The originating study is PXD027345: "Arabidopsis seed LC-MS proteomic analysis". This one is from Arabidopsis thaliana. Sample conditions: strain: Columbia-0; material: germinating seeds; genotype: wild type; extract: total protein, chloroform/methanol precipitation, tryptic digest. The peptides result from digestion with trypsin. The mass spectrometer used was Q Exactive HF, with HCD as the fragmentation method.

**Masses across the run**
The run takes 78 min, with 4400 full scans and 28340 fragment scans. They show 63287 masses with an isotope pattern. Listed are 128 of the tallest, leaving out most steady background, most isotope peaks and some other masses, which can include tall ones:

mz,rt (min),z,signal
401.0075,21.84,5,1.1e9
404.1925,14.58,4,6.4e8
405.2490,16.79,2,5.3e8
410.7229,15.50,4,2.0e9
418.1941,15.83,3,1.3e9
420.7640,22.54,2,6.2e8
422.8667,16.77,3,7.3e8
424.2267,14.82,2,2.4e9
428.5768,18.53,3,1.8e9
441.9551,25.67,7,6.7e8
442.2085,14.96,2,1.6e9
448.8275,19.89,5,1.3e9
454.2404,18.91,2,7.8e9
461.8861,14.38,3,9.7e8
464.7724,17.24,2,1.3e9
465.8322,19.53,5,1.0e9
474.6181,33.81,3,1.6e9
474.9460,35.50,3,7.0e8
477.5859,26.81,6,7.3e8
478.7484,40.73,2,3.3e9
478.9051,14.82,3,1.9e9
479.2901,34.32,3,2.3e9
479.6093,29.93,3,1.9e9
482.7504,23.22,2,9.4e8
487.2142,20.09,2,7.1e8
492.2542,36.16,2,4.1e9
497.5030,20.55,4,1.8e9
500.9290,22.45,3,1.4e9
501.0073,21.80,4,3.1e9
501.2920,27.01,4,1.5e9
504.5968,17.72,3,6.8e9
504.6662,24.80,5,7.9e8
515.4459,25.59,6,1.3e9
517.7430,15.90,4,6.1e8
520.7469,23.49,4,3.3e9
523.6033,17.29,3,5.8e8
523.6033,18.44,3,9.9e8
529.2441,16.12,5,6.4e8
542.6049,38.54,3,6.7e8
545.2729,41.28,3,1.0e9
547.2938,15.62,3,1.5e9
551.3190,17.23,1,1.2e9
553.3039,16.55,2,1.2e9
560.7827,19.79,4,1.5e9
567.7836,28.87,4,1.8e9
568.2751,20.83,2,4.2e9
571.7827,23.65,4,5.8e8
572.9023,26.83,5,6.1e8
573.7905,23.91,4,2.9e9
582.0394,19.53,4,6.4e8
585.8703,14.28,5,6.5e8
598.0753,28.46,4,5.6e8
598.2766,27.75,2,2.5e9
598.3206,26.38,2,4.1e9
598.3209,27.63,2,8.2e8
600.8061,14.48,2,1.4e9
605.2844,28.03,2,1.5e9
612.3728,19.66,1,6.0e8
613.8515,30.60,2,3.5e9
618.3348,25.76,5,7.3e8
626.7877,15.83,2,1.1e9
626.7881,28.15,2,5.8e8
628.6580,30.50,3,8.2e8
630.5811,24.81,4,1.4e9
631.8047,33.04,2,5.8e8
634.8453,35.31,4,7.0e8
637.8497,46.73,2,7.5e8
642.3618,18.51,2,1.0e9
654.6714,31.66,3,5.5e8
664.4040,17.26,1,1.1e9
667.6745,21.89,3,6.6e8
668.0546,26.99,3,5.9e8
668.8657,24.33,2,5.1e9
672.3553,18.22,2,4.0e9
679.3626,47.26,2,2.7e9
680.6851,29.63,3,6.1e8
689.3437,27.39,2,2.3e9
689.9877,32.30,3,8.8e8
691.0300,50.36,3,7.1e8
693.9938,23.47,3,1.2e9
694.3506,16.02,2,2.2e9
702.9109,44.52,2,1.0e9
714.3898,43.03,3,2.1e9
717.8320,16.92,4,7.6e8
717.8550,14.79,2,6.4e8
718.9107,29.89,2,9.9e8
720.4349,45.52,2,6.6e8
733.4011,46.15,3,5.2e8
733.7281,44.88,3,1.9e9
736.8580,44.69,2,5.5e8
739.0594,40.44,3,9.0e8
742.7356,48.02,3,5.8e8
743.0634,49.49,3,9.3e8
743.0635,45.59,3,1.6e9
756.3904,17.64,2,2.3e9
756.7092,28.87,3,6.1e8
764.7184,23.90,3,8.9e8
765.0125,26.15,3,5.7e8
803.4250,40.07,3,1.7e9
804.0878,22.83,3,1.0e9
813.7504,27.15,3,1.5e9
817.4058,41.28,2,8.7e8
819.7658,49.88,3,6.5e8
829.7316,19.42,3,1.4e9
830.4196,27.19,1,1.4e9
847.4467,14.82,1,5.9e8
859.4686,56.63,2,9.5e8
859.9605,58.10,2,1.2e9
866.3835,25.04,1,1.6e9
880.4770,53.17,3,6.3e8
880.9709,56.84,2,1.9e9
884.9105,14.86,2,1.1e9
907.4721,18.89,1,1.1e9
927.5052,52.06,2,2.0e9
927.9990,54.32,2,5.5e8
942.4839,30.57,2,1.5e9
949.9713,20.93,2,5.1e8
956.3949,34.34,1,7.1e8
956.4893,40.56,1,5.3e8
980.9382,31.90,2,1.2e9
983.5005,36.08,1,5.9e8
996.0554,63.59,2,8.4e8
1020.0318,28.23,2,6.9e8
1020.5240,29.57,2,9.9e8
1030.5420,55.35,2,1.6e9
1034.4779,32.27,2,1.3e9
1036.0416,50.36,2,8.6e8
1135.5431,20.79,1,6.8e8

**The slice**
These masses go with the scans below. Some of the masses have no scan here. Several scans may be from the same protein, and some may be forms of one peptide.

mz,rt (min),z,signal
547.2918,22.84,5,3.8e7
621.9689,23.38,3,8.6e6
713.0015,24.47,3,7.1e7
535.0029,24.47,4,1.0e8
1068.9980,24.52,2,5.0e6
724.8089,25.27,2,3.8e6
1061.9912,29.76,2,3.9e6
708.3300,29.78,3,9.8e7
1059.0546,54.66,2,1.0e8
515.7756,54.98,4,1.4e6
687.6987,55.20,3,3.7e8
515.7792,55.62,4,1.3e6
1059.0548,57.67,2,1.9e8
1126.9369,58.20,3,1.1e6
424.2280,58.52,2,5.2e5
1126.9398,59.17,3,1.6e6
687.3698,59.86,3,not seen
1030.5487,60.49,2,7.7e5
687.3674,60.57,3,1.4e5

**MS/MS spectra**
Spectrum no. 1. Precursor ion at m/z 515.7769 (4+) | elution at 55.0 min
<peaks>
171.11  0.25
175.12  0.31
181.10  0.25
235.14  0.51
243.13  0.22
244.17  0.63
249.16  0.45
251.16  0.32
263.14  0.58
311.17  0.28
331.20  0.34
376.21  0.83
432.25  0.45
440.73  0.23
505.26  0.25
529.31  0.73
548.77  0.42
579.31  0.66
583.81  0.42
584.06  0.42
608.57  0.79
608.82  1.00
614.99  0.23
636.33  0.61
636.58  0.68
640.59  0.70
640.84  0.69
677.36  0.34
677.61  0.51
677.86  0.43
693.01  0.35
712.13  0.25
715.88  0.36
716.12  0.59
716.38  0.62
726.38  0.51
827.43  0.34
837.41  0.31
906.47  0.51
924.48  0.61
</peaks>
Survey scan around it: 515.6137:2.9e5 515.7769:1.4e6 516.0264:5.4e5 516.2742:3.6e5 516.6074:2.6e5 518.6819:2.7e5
Fragment annotation: y5 at 579.31, y2 at 244.17, y8 at 924.48, b2 at 263.14, a2 at 235.14, y6 at 726.38, y8-H2O at 906.47, y4 at 432.25, y12-NH3^2 isotope at 677.86, y3 at 331.20, y7 at 827.43, y12-NH3^2 at 677.36, b4 at 505.26
Best hit: YVIEQGGLYLPTFFTSPK (very strong, 99%)

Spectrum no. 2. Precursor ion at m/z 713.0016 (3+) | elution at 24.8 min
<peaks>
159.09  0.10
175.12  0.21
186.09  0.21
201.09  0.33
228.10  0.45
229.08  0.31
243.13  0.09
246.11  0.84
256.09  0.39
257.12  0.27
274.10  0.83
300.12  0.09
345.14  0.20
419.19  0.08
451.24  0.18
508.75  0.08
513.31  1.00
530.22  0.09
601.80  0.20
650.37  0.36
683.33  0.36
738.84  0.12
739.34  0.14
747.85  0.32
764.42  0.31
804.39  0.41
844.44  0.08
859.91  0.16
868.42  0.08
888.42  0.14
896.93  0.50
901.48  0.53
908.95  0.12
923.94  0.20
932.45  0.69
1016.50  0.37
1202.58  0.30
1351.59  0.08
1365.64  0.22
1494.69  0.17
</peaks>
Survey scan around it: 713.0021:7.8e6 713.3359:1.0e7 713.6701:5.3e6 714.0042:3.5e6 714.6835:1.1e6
Fragment annotation: y4 at 513.31, a2 at 246.11, b2 at 274.10, y15^2 at 932.45, y7 at 901.48, y14^2 at 896.93, y12^2 at 804.39, b2-H2O at 256.09, y8 at 1016.50, y10^2 at 683.33, y5 at 650.37, int(EA) at 201.09, y11^2 at 747.85, y6 at 764.42, y9 at 1202.58, int(AGQ) at 257.12, y10 at 1365.64, y1 at 175.12, int(GQ) at 186.09, y15-NH3^2 at 923.94, b3 at 345.14, y9^2 at 601.80, y7^2 at 451.24, y11 at 1494.69, y13-NH3^2 at 859.91, y11-NH3^2 at 739.34, y14-NH3^2 at 888.42, y11-H2O^2 at 738.84, imm W at 159.09, int(IE) at 243.13, b5 at 530.22, y8^2 at 508.75, y13^2 at 868.42
Best hit: [Carbamidomethyl]-SEAGQIEYWDHNHPQLR (moderate, 70%)

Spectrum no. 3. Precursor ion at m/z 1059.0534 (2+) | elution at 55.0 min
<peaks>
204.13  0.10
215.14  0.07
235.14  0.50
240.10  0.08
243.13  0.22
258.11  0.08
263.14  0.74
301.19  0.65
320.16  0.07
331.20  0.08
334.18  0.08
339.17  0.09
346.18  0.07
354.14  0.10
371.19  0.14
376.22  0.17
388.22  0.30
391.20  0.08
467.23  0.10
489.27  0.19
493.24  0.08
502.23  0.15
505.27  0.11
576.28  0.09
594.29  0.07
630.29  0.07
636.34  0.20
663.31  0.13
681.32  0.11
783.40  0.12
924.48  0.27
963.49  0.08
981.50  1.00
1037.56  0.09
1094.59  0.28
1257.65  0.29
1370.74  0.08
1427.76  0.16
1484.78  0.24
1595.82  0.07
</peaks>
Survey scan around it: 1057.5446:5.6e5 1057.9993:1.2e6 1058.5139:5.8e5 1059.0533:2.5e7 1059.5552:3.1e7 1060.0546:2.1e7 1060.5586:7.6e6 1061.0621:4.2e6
Fragment annotation: nothing assigned
Best hit: no peptide assigned

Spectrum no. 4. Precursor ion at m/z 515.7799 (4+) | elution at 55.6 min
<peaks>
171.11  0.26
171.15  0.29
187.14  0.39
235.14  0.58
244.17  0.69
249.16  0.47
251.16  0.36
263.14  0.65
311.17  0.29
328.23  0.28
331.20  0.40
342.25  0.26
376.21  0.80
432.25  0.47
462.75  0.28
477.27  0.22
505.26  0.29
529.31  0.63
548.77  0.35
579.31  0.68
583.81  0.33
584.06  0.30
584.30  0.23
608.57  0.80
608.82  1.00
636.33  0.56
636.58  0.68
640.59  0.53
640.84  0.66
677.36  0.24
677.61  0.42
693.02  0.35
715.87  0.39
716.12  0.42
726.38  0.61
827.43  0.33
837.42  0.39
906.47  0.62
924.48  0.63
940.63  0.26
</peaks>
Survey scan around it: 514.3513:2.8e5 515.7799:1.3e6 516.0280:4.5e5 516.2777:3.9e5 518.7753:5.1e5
The same precursor as scan 1. Recurring here: that scan's b4, y2, y3, y4, y5, y6, y7 and y8.
Fragment annotation: y2 at 244.17, y5 at 579.31, b2 at 263.14, y8 at 924.48, y8-H2O at 906.47, y6 at 726.38, a2 at 235.14, y4 at 432.25, y3 at 331.20, y7 at 827.43, b4 at 505.26, y8^2 at 462.75, y12-NH3^2 at 677.36, a4 at 477.27
Best hit: YVIEQGGLYLPTFFTSPK (strong, 90%)

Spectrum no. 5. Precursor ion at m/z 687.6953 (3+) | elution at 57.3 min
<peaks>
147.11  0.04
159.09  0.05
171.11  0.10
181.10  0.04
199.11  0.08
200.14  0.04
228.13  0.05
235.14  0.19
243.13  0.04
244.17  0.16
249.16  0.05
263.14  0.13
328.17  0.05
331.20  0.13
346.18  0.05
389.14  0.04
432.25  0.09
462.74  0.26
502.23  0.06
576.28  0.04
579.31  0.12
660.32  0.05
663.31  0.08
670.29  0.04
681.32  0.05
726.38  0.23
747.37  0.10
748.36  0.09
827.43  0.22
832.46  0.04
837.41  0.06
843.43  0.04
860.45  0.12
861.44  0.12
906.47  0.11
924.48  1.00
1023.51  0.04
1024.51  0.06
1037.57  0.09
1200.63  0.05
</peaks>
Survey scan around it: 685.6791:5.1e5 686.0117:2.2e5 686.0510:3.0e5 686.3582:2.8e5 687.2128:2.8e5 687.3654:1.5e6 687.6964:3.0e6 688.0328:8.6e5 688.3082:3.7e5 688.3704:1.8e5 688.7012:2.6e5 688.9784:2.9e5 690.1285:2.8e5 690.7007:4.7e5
Fragment annotation: y8 at 924.48, y8^2 at 462.74, y6 at 726.38, y7 at 827.43, a2 at 235.14, y2 at 244.17, b2 at 263.14, y3 at 331.20, b8 at 860.45, y5 at 579.31, y8-H2O at 906.47, int(GL) at 171.11, b7 at 747.37, y9 at 1037.57, y4 at 432.25, int(PT) at 199.11, b9 isotope at 1024.51, int(PTF) at 346.18, int(PTFFTS) at 681.32, y10 at 1200.63, int(PTF-H2O) at 328.17, int(GGL) at 228.13, b9 at 1023.51, b8-NH3 at 843.43, int(PT-H2O) at 181.10, a8 at 832.46, y1 at 147.11, int(IE) at 243.13
Best hit: YVIEQGGLYLPTFFTSPK via the M+1 peak (strong, 90%)

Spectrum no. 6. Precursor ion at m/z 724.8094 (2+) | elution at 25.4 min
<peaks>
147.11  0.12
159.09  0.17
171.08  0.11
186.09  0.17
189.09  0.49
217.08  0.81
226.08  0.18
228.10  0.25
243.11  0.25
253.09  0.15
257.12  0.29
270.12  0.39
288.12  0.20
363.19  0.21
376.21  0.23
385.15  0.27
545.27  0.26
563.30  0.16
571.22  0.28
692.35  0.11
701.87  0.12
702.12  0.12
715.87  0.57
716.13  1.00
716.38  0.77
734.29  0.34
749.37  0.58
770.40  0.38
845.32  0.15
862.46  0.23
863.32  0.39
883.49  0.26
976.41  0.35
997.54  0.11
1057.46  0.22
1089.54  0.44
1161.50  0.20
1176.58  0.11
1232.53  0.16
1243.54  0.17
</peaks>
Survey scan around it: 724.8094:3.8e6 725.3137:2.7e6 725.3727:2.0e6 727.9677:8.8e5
Fragment annotation: b2 at 217.08, a2 at 189.09, y2 at 270.12, y6 at 863.32, y7 at 976.41, y5 at 734.29, int(AGQ) at 257.12, y4 at 571.22, y3 at 385.15, b3 at 288.12, y9 at 1161.50, imm W at 159.09, y10 at 1232.53, y6-H2O at 845.32, y2-NH3 at 253.09
Best hit: SEAGQIEYWDHN (very strong, 99%)

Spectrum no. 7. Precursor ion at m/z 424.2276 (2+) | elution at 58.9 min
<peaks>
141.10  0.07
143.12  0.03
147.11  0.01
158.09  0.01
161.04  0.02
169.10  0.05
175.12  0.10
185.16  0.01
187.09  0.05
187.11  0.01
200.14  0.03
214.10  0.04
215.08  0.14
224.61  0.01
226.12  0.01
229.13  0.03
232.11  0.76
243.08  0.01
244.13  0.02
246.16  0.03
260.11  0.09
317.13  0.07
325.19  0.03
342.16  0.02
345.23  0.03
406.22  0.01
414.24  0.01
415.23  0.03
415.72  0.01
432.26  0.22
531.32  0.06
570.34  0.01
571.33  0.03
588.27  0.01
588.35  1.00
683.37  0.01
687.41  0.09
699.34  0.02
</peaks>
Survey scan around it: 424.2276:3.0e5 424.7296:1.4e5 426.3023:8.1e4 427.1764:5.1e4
Fragment annotation: y6 at 588.35, a2 at 232.11, y4 at 432.26, y1 at 175.12, y7 at 687.41, b2 at 260.11, b3 at 317.13, y5 at 531.32, int(VS-H2O) at 169.10, y2-NH3 at 229.13, y3 at 345.23, y2 at 246.16, int(GVS) at 244.13, y1-NH3 at 158.09, int(GVS-H2O) at 226.12, int(VS) at 187.11, y6-H2O at 570.34
Best hit: C[Carbamidomethyl]VGVSVAR (very strong, 99%)

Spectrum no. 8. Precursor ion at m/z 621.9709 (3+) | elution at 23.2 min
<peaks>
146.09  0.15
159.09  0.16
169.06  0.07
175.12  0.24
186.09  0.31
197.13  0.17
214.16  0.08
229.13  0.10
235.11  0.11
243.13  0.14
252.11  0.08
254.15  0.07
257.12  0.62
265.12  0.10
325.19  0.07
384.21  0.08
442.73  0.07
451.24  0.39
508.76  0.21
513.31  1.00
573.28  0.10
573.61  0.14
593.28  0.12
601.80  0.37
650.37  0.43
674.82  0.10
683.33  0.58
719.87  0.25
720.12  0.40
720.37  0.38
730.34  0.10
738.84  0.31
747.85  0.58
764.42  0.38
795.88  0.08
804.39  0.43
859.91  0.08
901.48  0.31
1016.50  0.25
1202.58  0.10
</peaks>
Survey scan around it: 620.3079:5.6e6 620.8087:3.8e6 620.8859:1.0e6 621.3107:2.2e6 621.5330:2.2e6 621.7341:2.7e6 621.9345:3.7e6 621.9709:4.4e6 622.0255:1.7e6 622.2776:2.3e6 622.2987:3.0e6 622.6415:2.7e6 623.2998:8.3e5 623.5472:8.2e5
Fragment annotation: y4 at 513.31, b3 at 257.12, y11^2 at 747.85, y10^2 at 683.33, y5 at 650.37, y12^2 at 804.39, y7^2 at 451.24, y6 at 764.42, y9^2 at 601.80, y11-H2O^2 at 738.84, int(GQ) at 186.09, y7 at 901.48, y8 at 1016.50, y1 at 175.12, y8^2 at 508.76, imm W at 159.09, int(IE) at 243.13, y9-NH3^2 at 593.28, y9 at 1202.58, y10-NH3^2 at 674.82, a3 at 229.13, y13-NH3^2 at 859.91, int(HN) at 252.11, y12-NH3^2 at 795.88, y7-NH3^2 at 442.73
Best hit: AGQIEYWDHNHPQLR (very strong, 99%)

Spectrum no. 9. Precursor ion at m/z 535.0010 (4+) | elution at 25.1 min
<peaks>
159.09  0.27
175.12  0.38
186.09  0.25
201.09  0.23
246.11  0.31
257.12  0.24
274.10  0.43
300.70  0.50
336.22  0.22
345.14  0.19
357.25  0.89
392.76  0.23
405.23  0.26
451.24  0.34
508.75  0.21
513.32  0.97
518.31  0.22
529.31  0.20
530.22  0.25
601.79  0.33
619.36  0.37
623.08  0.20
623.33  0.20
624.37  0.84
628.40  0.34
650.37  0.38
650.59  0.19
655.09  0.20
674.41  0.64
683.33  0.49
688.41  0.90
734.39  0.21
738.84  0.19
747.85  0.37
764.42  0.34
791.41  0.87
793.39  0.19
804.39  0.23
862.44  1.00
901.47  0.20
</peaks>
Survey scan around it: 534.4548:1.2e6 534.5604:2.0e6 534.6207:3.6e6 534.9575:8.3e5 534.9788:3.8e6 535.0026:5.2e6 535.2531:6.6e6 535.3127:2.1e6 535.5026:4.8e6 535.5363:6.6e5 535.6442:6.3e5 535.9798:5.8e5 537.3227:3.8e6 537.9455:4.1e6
Relative to scan 8, the neutral mass is about 273.08 Da heavier. Recurring here: that scan's y6, y7, y7^2, y8^2, y9^2, y10^2, y11^2 and y12^2. Moved by the same mass: scan 8's b3 to 530.22 (b5 here).
Fragment annotation: y4 at 513.32, y10^2 at 683.33, b2 at 274.10, y5 at 650.37, y1 at 175.12, y11^2 at 747.85, y6 at 764.42, y7^2 at 451.24, y9^2 at 601.79, a2 at 246.11, imm W at 159.09, b5 at 530.22, int(AGQ) at 257.12, y12^2 at 804.39, y8^2 at 508.75, y7 at 901.47, b3 at 345.14, y11-H2O^2 at 738.84
Best hit: [Carbamidomethyl]-SEAGQIEYWDHNHPQLR (weak, 50%) / SE[Carbamidomethyl]AGQIEYWDHNHPQLR (very weak, 20%)
These differ only in where the modification sits.

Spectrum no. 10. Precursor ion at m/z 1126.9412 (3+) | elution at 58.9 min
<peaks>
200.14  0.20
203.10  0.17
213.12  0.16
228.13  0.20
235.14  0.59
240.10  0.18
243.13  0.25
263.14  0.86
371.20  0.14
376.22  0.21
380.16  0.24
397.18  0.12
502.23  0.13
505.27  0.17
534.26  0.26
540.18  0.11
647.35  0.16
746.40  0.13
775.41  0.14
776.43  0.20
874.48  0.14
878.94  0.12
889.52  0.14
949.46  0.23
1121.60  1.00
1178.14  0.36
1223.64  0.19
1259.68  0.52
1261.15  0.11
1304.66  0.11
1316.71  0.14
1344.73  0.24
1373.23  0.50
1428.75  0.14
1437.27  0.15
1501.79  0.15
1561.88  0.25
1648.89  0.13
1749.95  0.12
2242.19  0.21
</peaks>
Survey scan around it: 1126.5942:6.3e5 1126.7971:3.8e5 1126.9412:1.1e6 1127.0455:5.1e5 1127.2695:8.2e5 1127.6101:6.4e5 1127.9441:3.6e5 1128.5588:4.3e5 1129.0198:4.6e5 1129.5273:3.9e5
Fragment annotation: b20^2 at 1121.60, b2 at 263.14, a2 at 235.14, y23^2 at 1259.68, y26^2 at 1373.23, y22^2 at 1178.14, int(IE) at 243.13, y15 at 1561.88, y25^2 at 1344.73, b20 at 2242.19, b3 at 376.22, int(VQ-CO) at 200.14, int(VQ) at 228.13, y12 at 1223.64, b4 at 505.27, y7 at 647.35, y28^2 at 1501.79, y27^2 at 1437.27, y9 at 874.48, y27-NH3^2 at 1428.75, y8 at 775.41, int(IEQ) at 371.20, y16 at 1648.89, y17 at 1749.95
Best hit: YVIEQGGLYLPTFFTSPKISYVVQGTGISGR via the M+1 peak (very strong, 99%)

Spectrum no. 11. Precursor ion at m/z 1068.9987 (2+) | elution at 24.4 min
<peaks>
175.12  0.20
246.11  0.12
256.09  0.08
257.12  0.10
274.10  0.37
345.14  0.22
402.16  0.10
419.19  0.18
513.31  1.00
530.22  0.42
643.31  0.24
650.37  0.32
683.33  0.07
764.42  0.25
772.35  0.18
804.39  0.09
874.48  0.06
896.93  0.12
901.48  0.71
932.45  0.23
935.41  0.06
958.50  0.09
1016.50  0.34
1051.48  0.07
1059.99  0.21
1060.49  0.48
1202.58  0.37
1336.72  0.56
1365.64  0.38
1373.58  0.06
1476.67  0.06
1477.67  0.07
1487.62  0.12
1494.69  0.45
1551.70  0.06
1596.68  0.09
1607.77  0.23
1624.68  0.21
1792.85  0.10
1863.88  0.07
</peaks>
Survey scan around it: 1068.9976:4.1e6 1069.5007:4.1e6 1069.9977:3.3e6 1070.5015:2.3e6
Against scan 8, this peptide measures about 273.09 Da heavier. Shared peaks include that scan's y4, y5, y6, y7, y8, y9, y10^2 and y12^2. Shifted by that mass: that scan's b3 to 530.22 (b5 here).
Fragment annotation: y4 at 513.31, y7 at 901.48, parent-NH3^2 at 1060.49, y11 at 1494.69, b5 at 530.22, y10 at 1365.64, b2 at 274.10, y9 at 1202.58, y8 at 1016.50, y5 at 650.37, y6 at 764.42, b6 at 643.31, y15^2 at 932.45, y12 at 1607.77, b3 at 345.14, b13 at 1624.68, parent-H2O^2 at 1059.99, y1 at 175.12, b7 at 772.35, y14^2 at 896.93, b12 at 1487.62, a2 at 246.11, y14 at 1792.85, int(AGQ) at 257.12, b4 at 402.16, y12^2 at 804.39, a13 at 1596.68, b2-H2O at 256.09, y10^2 at 683.33, y11-NH3 at 1477.67, y15 at 1863.88, b8 at 935.41, b11 at 1373.58, y11-H2O at 1476.67
Best hit: [Carbamidomethyl]-SEAGQIEYWDHNHPQLR (moderate, 70%)

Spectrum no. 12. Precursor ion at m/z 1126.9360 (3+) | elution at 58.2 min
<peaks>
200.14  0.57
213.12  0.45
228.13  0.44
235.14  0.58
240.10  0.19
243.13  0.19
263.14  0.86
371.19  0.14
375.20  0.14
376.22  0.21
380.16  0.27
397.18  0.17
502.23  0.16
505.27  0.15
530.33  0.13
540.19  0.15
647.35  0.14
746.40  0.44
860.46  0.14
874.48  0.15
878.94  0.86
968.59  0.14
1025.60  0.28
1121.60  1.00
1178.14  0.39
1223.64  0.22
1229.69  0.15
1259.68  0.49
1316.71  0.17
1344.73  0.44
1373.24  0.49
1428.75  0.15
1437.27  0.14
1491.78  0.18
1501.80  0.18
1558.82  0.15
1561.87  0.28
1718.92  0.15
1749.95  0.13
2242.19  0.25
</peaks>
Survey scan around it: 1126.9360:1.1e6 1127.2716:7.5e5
Fragment annotation: b20^2 at 1121.60, b2 at 263.14, a2 at 235.14, int(VQ-CO) at 200.14, y23^2 at 1259.68, y26^2 at 1373.24, y25^2 at 1344.73, int(VQ) at 228.13, y22^2 at 1178.14, y15 at 1561.87, b20 at 2242.19, y12 at 1223.64, b3 at 376.22, int(IE) at 243.13, y28^2 at 1501.80, y9 at 874.48, b4 at 505.27, y27-NH3^2 at 1428.75, y27^2 at 1437.27, y7 at 647.35, int(IEQ) at 371.19, b8 at 860.46, y17 at 1749.95
Best hit: YVIEQGGLYLPTFFTSPKISYVVQGTGISGR via the M+1 peak (strong, 90%)

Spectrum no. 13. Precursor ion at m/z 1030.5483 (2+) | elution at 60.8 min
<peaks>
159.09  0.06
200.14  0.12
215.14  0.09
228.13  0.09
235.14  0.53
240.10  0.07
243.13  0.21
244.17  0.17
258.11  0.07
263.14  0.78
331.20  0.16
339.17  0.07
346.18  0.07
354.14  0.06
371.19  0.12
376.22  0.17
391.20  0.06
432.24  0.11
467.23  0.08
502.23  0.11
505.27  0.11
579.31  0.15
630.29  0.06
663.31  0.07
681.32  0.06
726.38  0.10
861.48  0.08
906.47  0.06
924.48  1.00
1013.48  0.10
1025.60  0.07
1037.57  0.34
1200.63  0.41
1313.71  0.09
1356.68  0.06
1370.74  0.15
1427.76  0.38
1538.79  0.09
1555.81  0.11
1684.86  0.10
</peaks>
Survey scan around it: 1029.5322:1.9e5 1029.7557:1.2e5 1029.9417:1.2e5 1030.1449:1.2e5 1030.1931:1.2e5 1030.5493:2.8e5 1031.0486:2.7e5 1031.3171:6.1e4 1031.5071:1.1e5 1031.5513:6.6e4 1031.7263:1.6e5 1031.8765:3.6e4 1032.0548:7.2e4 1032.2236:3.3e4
Same neutral mass as scan 1, in a different charge state, but 6 min later. Shared peaks include that scan's b2, b4, y2, y3, y4, y5, y6 and y8.
Fragment annotation: y8 at 924.48, b2 at 263.14, a2 at 235.14, y10 at 1200.63, y13 at 1427.76, y9 at 1037.57, int(IE) at 243.13, b3 at 376.22, y2 at 244.17, y3 at 331.20, y5 at 579.31, y12 at 1370.74, int(IEQ) at 371.19, b4 at 505.27, y4 at 432.24, y14 at 1555.81, y15 at 1684.86, y6 at 726.38, int(IE-CO) at 215.14, y14-NH3 at 1538.79, int(GGL) at 228.13, y11 at 1313.71, int(EQ) at 258.11, int(EQ-H2O) at 240.10, int(GGLY) at 391.20, int(PTFFTS) at 681.32, y8-H2O at 906.47
Best hit: YVIEQGGLYLPTFFTSPK (very strong, 99%)

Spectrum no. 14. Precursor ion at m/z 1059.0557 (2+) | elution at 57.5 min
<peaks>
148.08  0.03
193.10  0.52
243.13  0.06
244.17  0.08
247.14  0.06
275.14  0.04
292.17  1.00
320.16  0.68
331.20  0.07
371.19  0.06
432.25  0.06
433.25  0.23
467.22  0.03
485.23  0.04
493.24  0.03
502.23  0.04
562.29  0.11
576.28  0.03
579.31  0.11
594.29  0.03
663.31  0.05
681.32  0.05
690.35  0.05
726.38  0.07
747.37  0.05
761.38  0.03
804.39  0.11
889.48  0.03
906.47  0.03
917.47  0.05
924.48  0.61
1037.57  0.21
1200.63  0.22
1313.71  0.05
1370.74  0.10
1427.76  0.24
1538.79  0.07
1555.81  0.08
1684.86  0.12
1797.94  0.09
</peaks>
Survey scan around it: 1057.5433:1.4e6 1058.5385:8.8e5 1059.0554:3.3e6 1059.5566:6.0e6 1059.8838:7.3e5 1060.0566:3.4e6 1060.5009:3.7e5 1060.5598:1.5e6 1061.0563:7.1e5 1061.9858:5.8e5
Against scan 4, this peptide measures about 57.01 Da heavier. Recurring here: scan 4's y2, y3, y4, y5, y6 and y8.
Fragment annotation: a2 at 292.17, b2 at 320.16, y8 at 924.48, a1 at 193.10, y13 at 1427.76, b3 at 433.25, y10 at 1200.63, y9 at 1037.57, y15 at 1684.86, y5 at 579.31, b7 at 804.39, b4 at 562.29, y12 at 1370.74, y16 at 1797.94, y2 at 244.17, y14 at 1555.81, y3 at 331.20, b13 at 1538.79, y6 at 726.38, y4 at 432.25, int(IEQ) at 371.19, int(IE) at 243.13, b6 at 747.37, b8 at 917.47, y11 at 1313.71, int(PTFFTS) at 681.32, b5 at 690.35, a8 at 889.48, int(PTFF) at 493.24, int(PTFFT) at 594.29, y8-H2O at 906.47
Best hit: [Carbamidomethyl]-YVIEQGGLYLPTFFTSPK (moderate, 70%)

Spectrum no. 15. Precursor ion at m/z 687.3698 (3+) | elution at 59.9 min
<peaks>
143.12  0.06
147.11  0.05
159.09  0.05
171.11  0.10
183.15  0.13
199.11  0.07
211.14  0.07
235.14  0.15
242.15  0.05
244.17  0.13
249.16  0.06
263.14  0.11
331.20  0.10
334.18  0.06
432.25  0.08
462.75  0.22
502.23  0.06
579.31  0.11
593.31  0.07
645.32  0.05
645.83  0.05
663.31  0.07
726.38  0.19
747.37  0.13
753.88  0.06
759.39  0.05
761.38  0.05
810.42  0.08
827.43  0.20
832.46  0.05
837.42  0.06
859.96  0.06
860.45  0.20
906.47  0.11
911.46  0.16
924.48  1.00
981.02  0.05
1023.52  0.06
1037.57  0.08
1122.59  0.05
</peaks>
The same neutral mass as scan 4, at another charge, but 4 min later. Shared peaks include scan 4's y2, y3, y4, y5, y6, y7, y8 and y8^2.
Fragment annotation: y8 at 924.48, y8^2 at 462.75, b8 at 860.45, y7 at 827.43, y6 at 726.38, a2 at 235.14, y2 at 244.17, int(LP-CO) at 183.15, b7 at 747.37, y5 at 579.31, b2 at 263.14, y8-H2O at 906.47, int(GL) at 171.11, y3 at 331.20, y9 at 1037.57, y4 at 432.25, int(LP) at 211.14, int(PT) at 199.11, b9 at 1023.52, int(GL-CO) at 143.12, int(GLY) at 334.18, y1 at 147.11, a8 at 832.46
Best hit: YVIEQGGLYLPTFFTSPK (strong, 90%)

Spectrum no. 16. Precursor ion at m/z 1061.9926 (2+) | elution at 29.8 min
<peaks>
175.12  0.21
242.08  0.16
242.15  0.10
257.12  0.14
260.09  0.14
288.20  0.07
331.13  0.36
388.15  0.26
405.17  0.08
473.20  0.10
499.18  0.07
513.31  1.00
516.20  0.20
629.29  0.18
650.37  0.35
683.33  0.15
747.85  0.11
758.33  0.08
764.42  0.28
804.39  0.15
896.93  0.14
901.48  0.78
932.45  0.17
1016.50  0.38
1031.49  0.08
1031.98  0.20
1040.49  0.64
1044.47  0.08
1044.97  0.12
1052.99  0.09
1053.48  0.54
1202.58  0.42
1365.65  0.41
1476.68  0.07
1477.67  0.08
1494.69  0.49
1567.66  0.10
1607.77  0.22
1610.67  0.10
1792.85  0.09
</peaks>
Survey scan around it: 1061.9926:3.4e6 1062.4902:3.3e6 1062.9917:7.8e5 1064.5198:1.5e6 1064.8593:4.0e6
Compared with scan 8, this peptide measures about 259.08 Da heavier. Shared peaks include scan 8's y5, y6, y7, y8, y9, y10^2, y11^2 and y12^2. Moved by the same mass: scan 8's b3 to 516.20 (b5 here).
Fragment annotation: y4 at 513.31, y7 at 901.48, parent-NH3^2 at 1053.48, y11 at 1494.69, y9 at 1202.58, y10 at 1365.65, y8 at 1016.50, b3 at 331.13, y5 at 650.37, y6 at 764.42, b4 at 388.15, y12 at 1607.77, y1 at 175.12, b5 at 516.20, b6 at 629.29, y15^2 at 932.45, b2-H2O at 242.08, y12^2 at 804.39, y10^2 at 683.33, y14^2 at 896.93, b2 at 260.09, int(AGQ) at 257.12, y11^2 at 747.85, b13 at 1610.67, int(QI) at 242.15, y14 at 1792.85, parent-H2O^2 at 1052.99, b7 at 758.33, y11-NH3 at 1477.67, b5-NH3 at 499.18, y2 at 288.20, y11-H2O at 1476.68
Best hit: [Carbamyl]-SEAGQIEYWDHNHPQLR (strong, 90%)

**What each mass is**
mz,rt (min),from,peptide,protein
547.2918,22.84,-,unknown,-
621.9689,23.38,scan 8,AGQIEYWDHNHPQLR,CRC
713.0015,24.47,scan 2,[Carbamidomethyl]-SEAGQIEYWDHNHPQLR (uncertain),"CRC, if the peptide is right"
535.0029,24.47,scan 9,[Carbamidomethyl]-SEAGQIEYWDHNHPQLR (uncertain),"CRC, if the peptide is right"
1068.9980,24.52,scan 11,[Carbamidomethyl]-SEAGQIEYWDHNHPQLR (uncertain),"CRC, if the peptide is right"
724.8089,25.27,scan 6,SEAGQIEYWDHN,CRC
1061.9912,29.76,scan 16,[Carbamyl]-SEAGQIEYWDHNHPQLR,CRC
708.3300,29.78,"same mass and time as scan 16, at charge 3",[Carbamyl]-SEAGQIEYWDHNHPQLR,CRC
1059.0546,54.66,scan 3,unknown,-
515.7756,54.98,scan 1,YVIEQGGLYLPTFFTSPK,CRC
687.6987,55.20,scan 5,YVIEQGGLYLPTFFTSPK via the M+1 peak,CRC
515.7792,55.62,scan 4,YVIEQGGLYLPTFFTSPK,CRC
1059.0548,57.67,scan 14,[Carbamidomethyl]-YVIEQGGLYLPTFFTSPK (uncertain),"CRC, if the peptide is right"
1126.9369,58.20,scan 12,YVIEQGGLYLPTFFTSPKISYVVQGTGISGR via the M+1 peak,CRC
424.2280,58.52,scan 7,C[Carbamidomethyl]VGVSVAR,CRC
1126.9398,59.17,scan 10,YVIEQGGLYLPTFFTSPKISYVVQGTGISGR via the M+1 peak,CRC
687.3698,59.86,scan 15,YVIEQGGLYLPTFFTSPK,CRC
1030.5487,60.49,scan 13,YVIEQGGLYLPTFFTSPK,CRC
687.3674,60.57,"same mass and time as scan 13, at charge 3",YVIEQGGLYLPTFFTSPK,CRC

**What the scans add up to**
- Scans 1, 4, 5, 6, 7, 8, 10, 12, 13, 15 and 16: 6 peptides of 12S seed storage protein CRC (CRC, Q96318). These scans cover residues 53-108 of its 524 residues. Scans 2, 9, 11 and 14 may belong here too.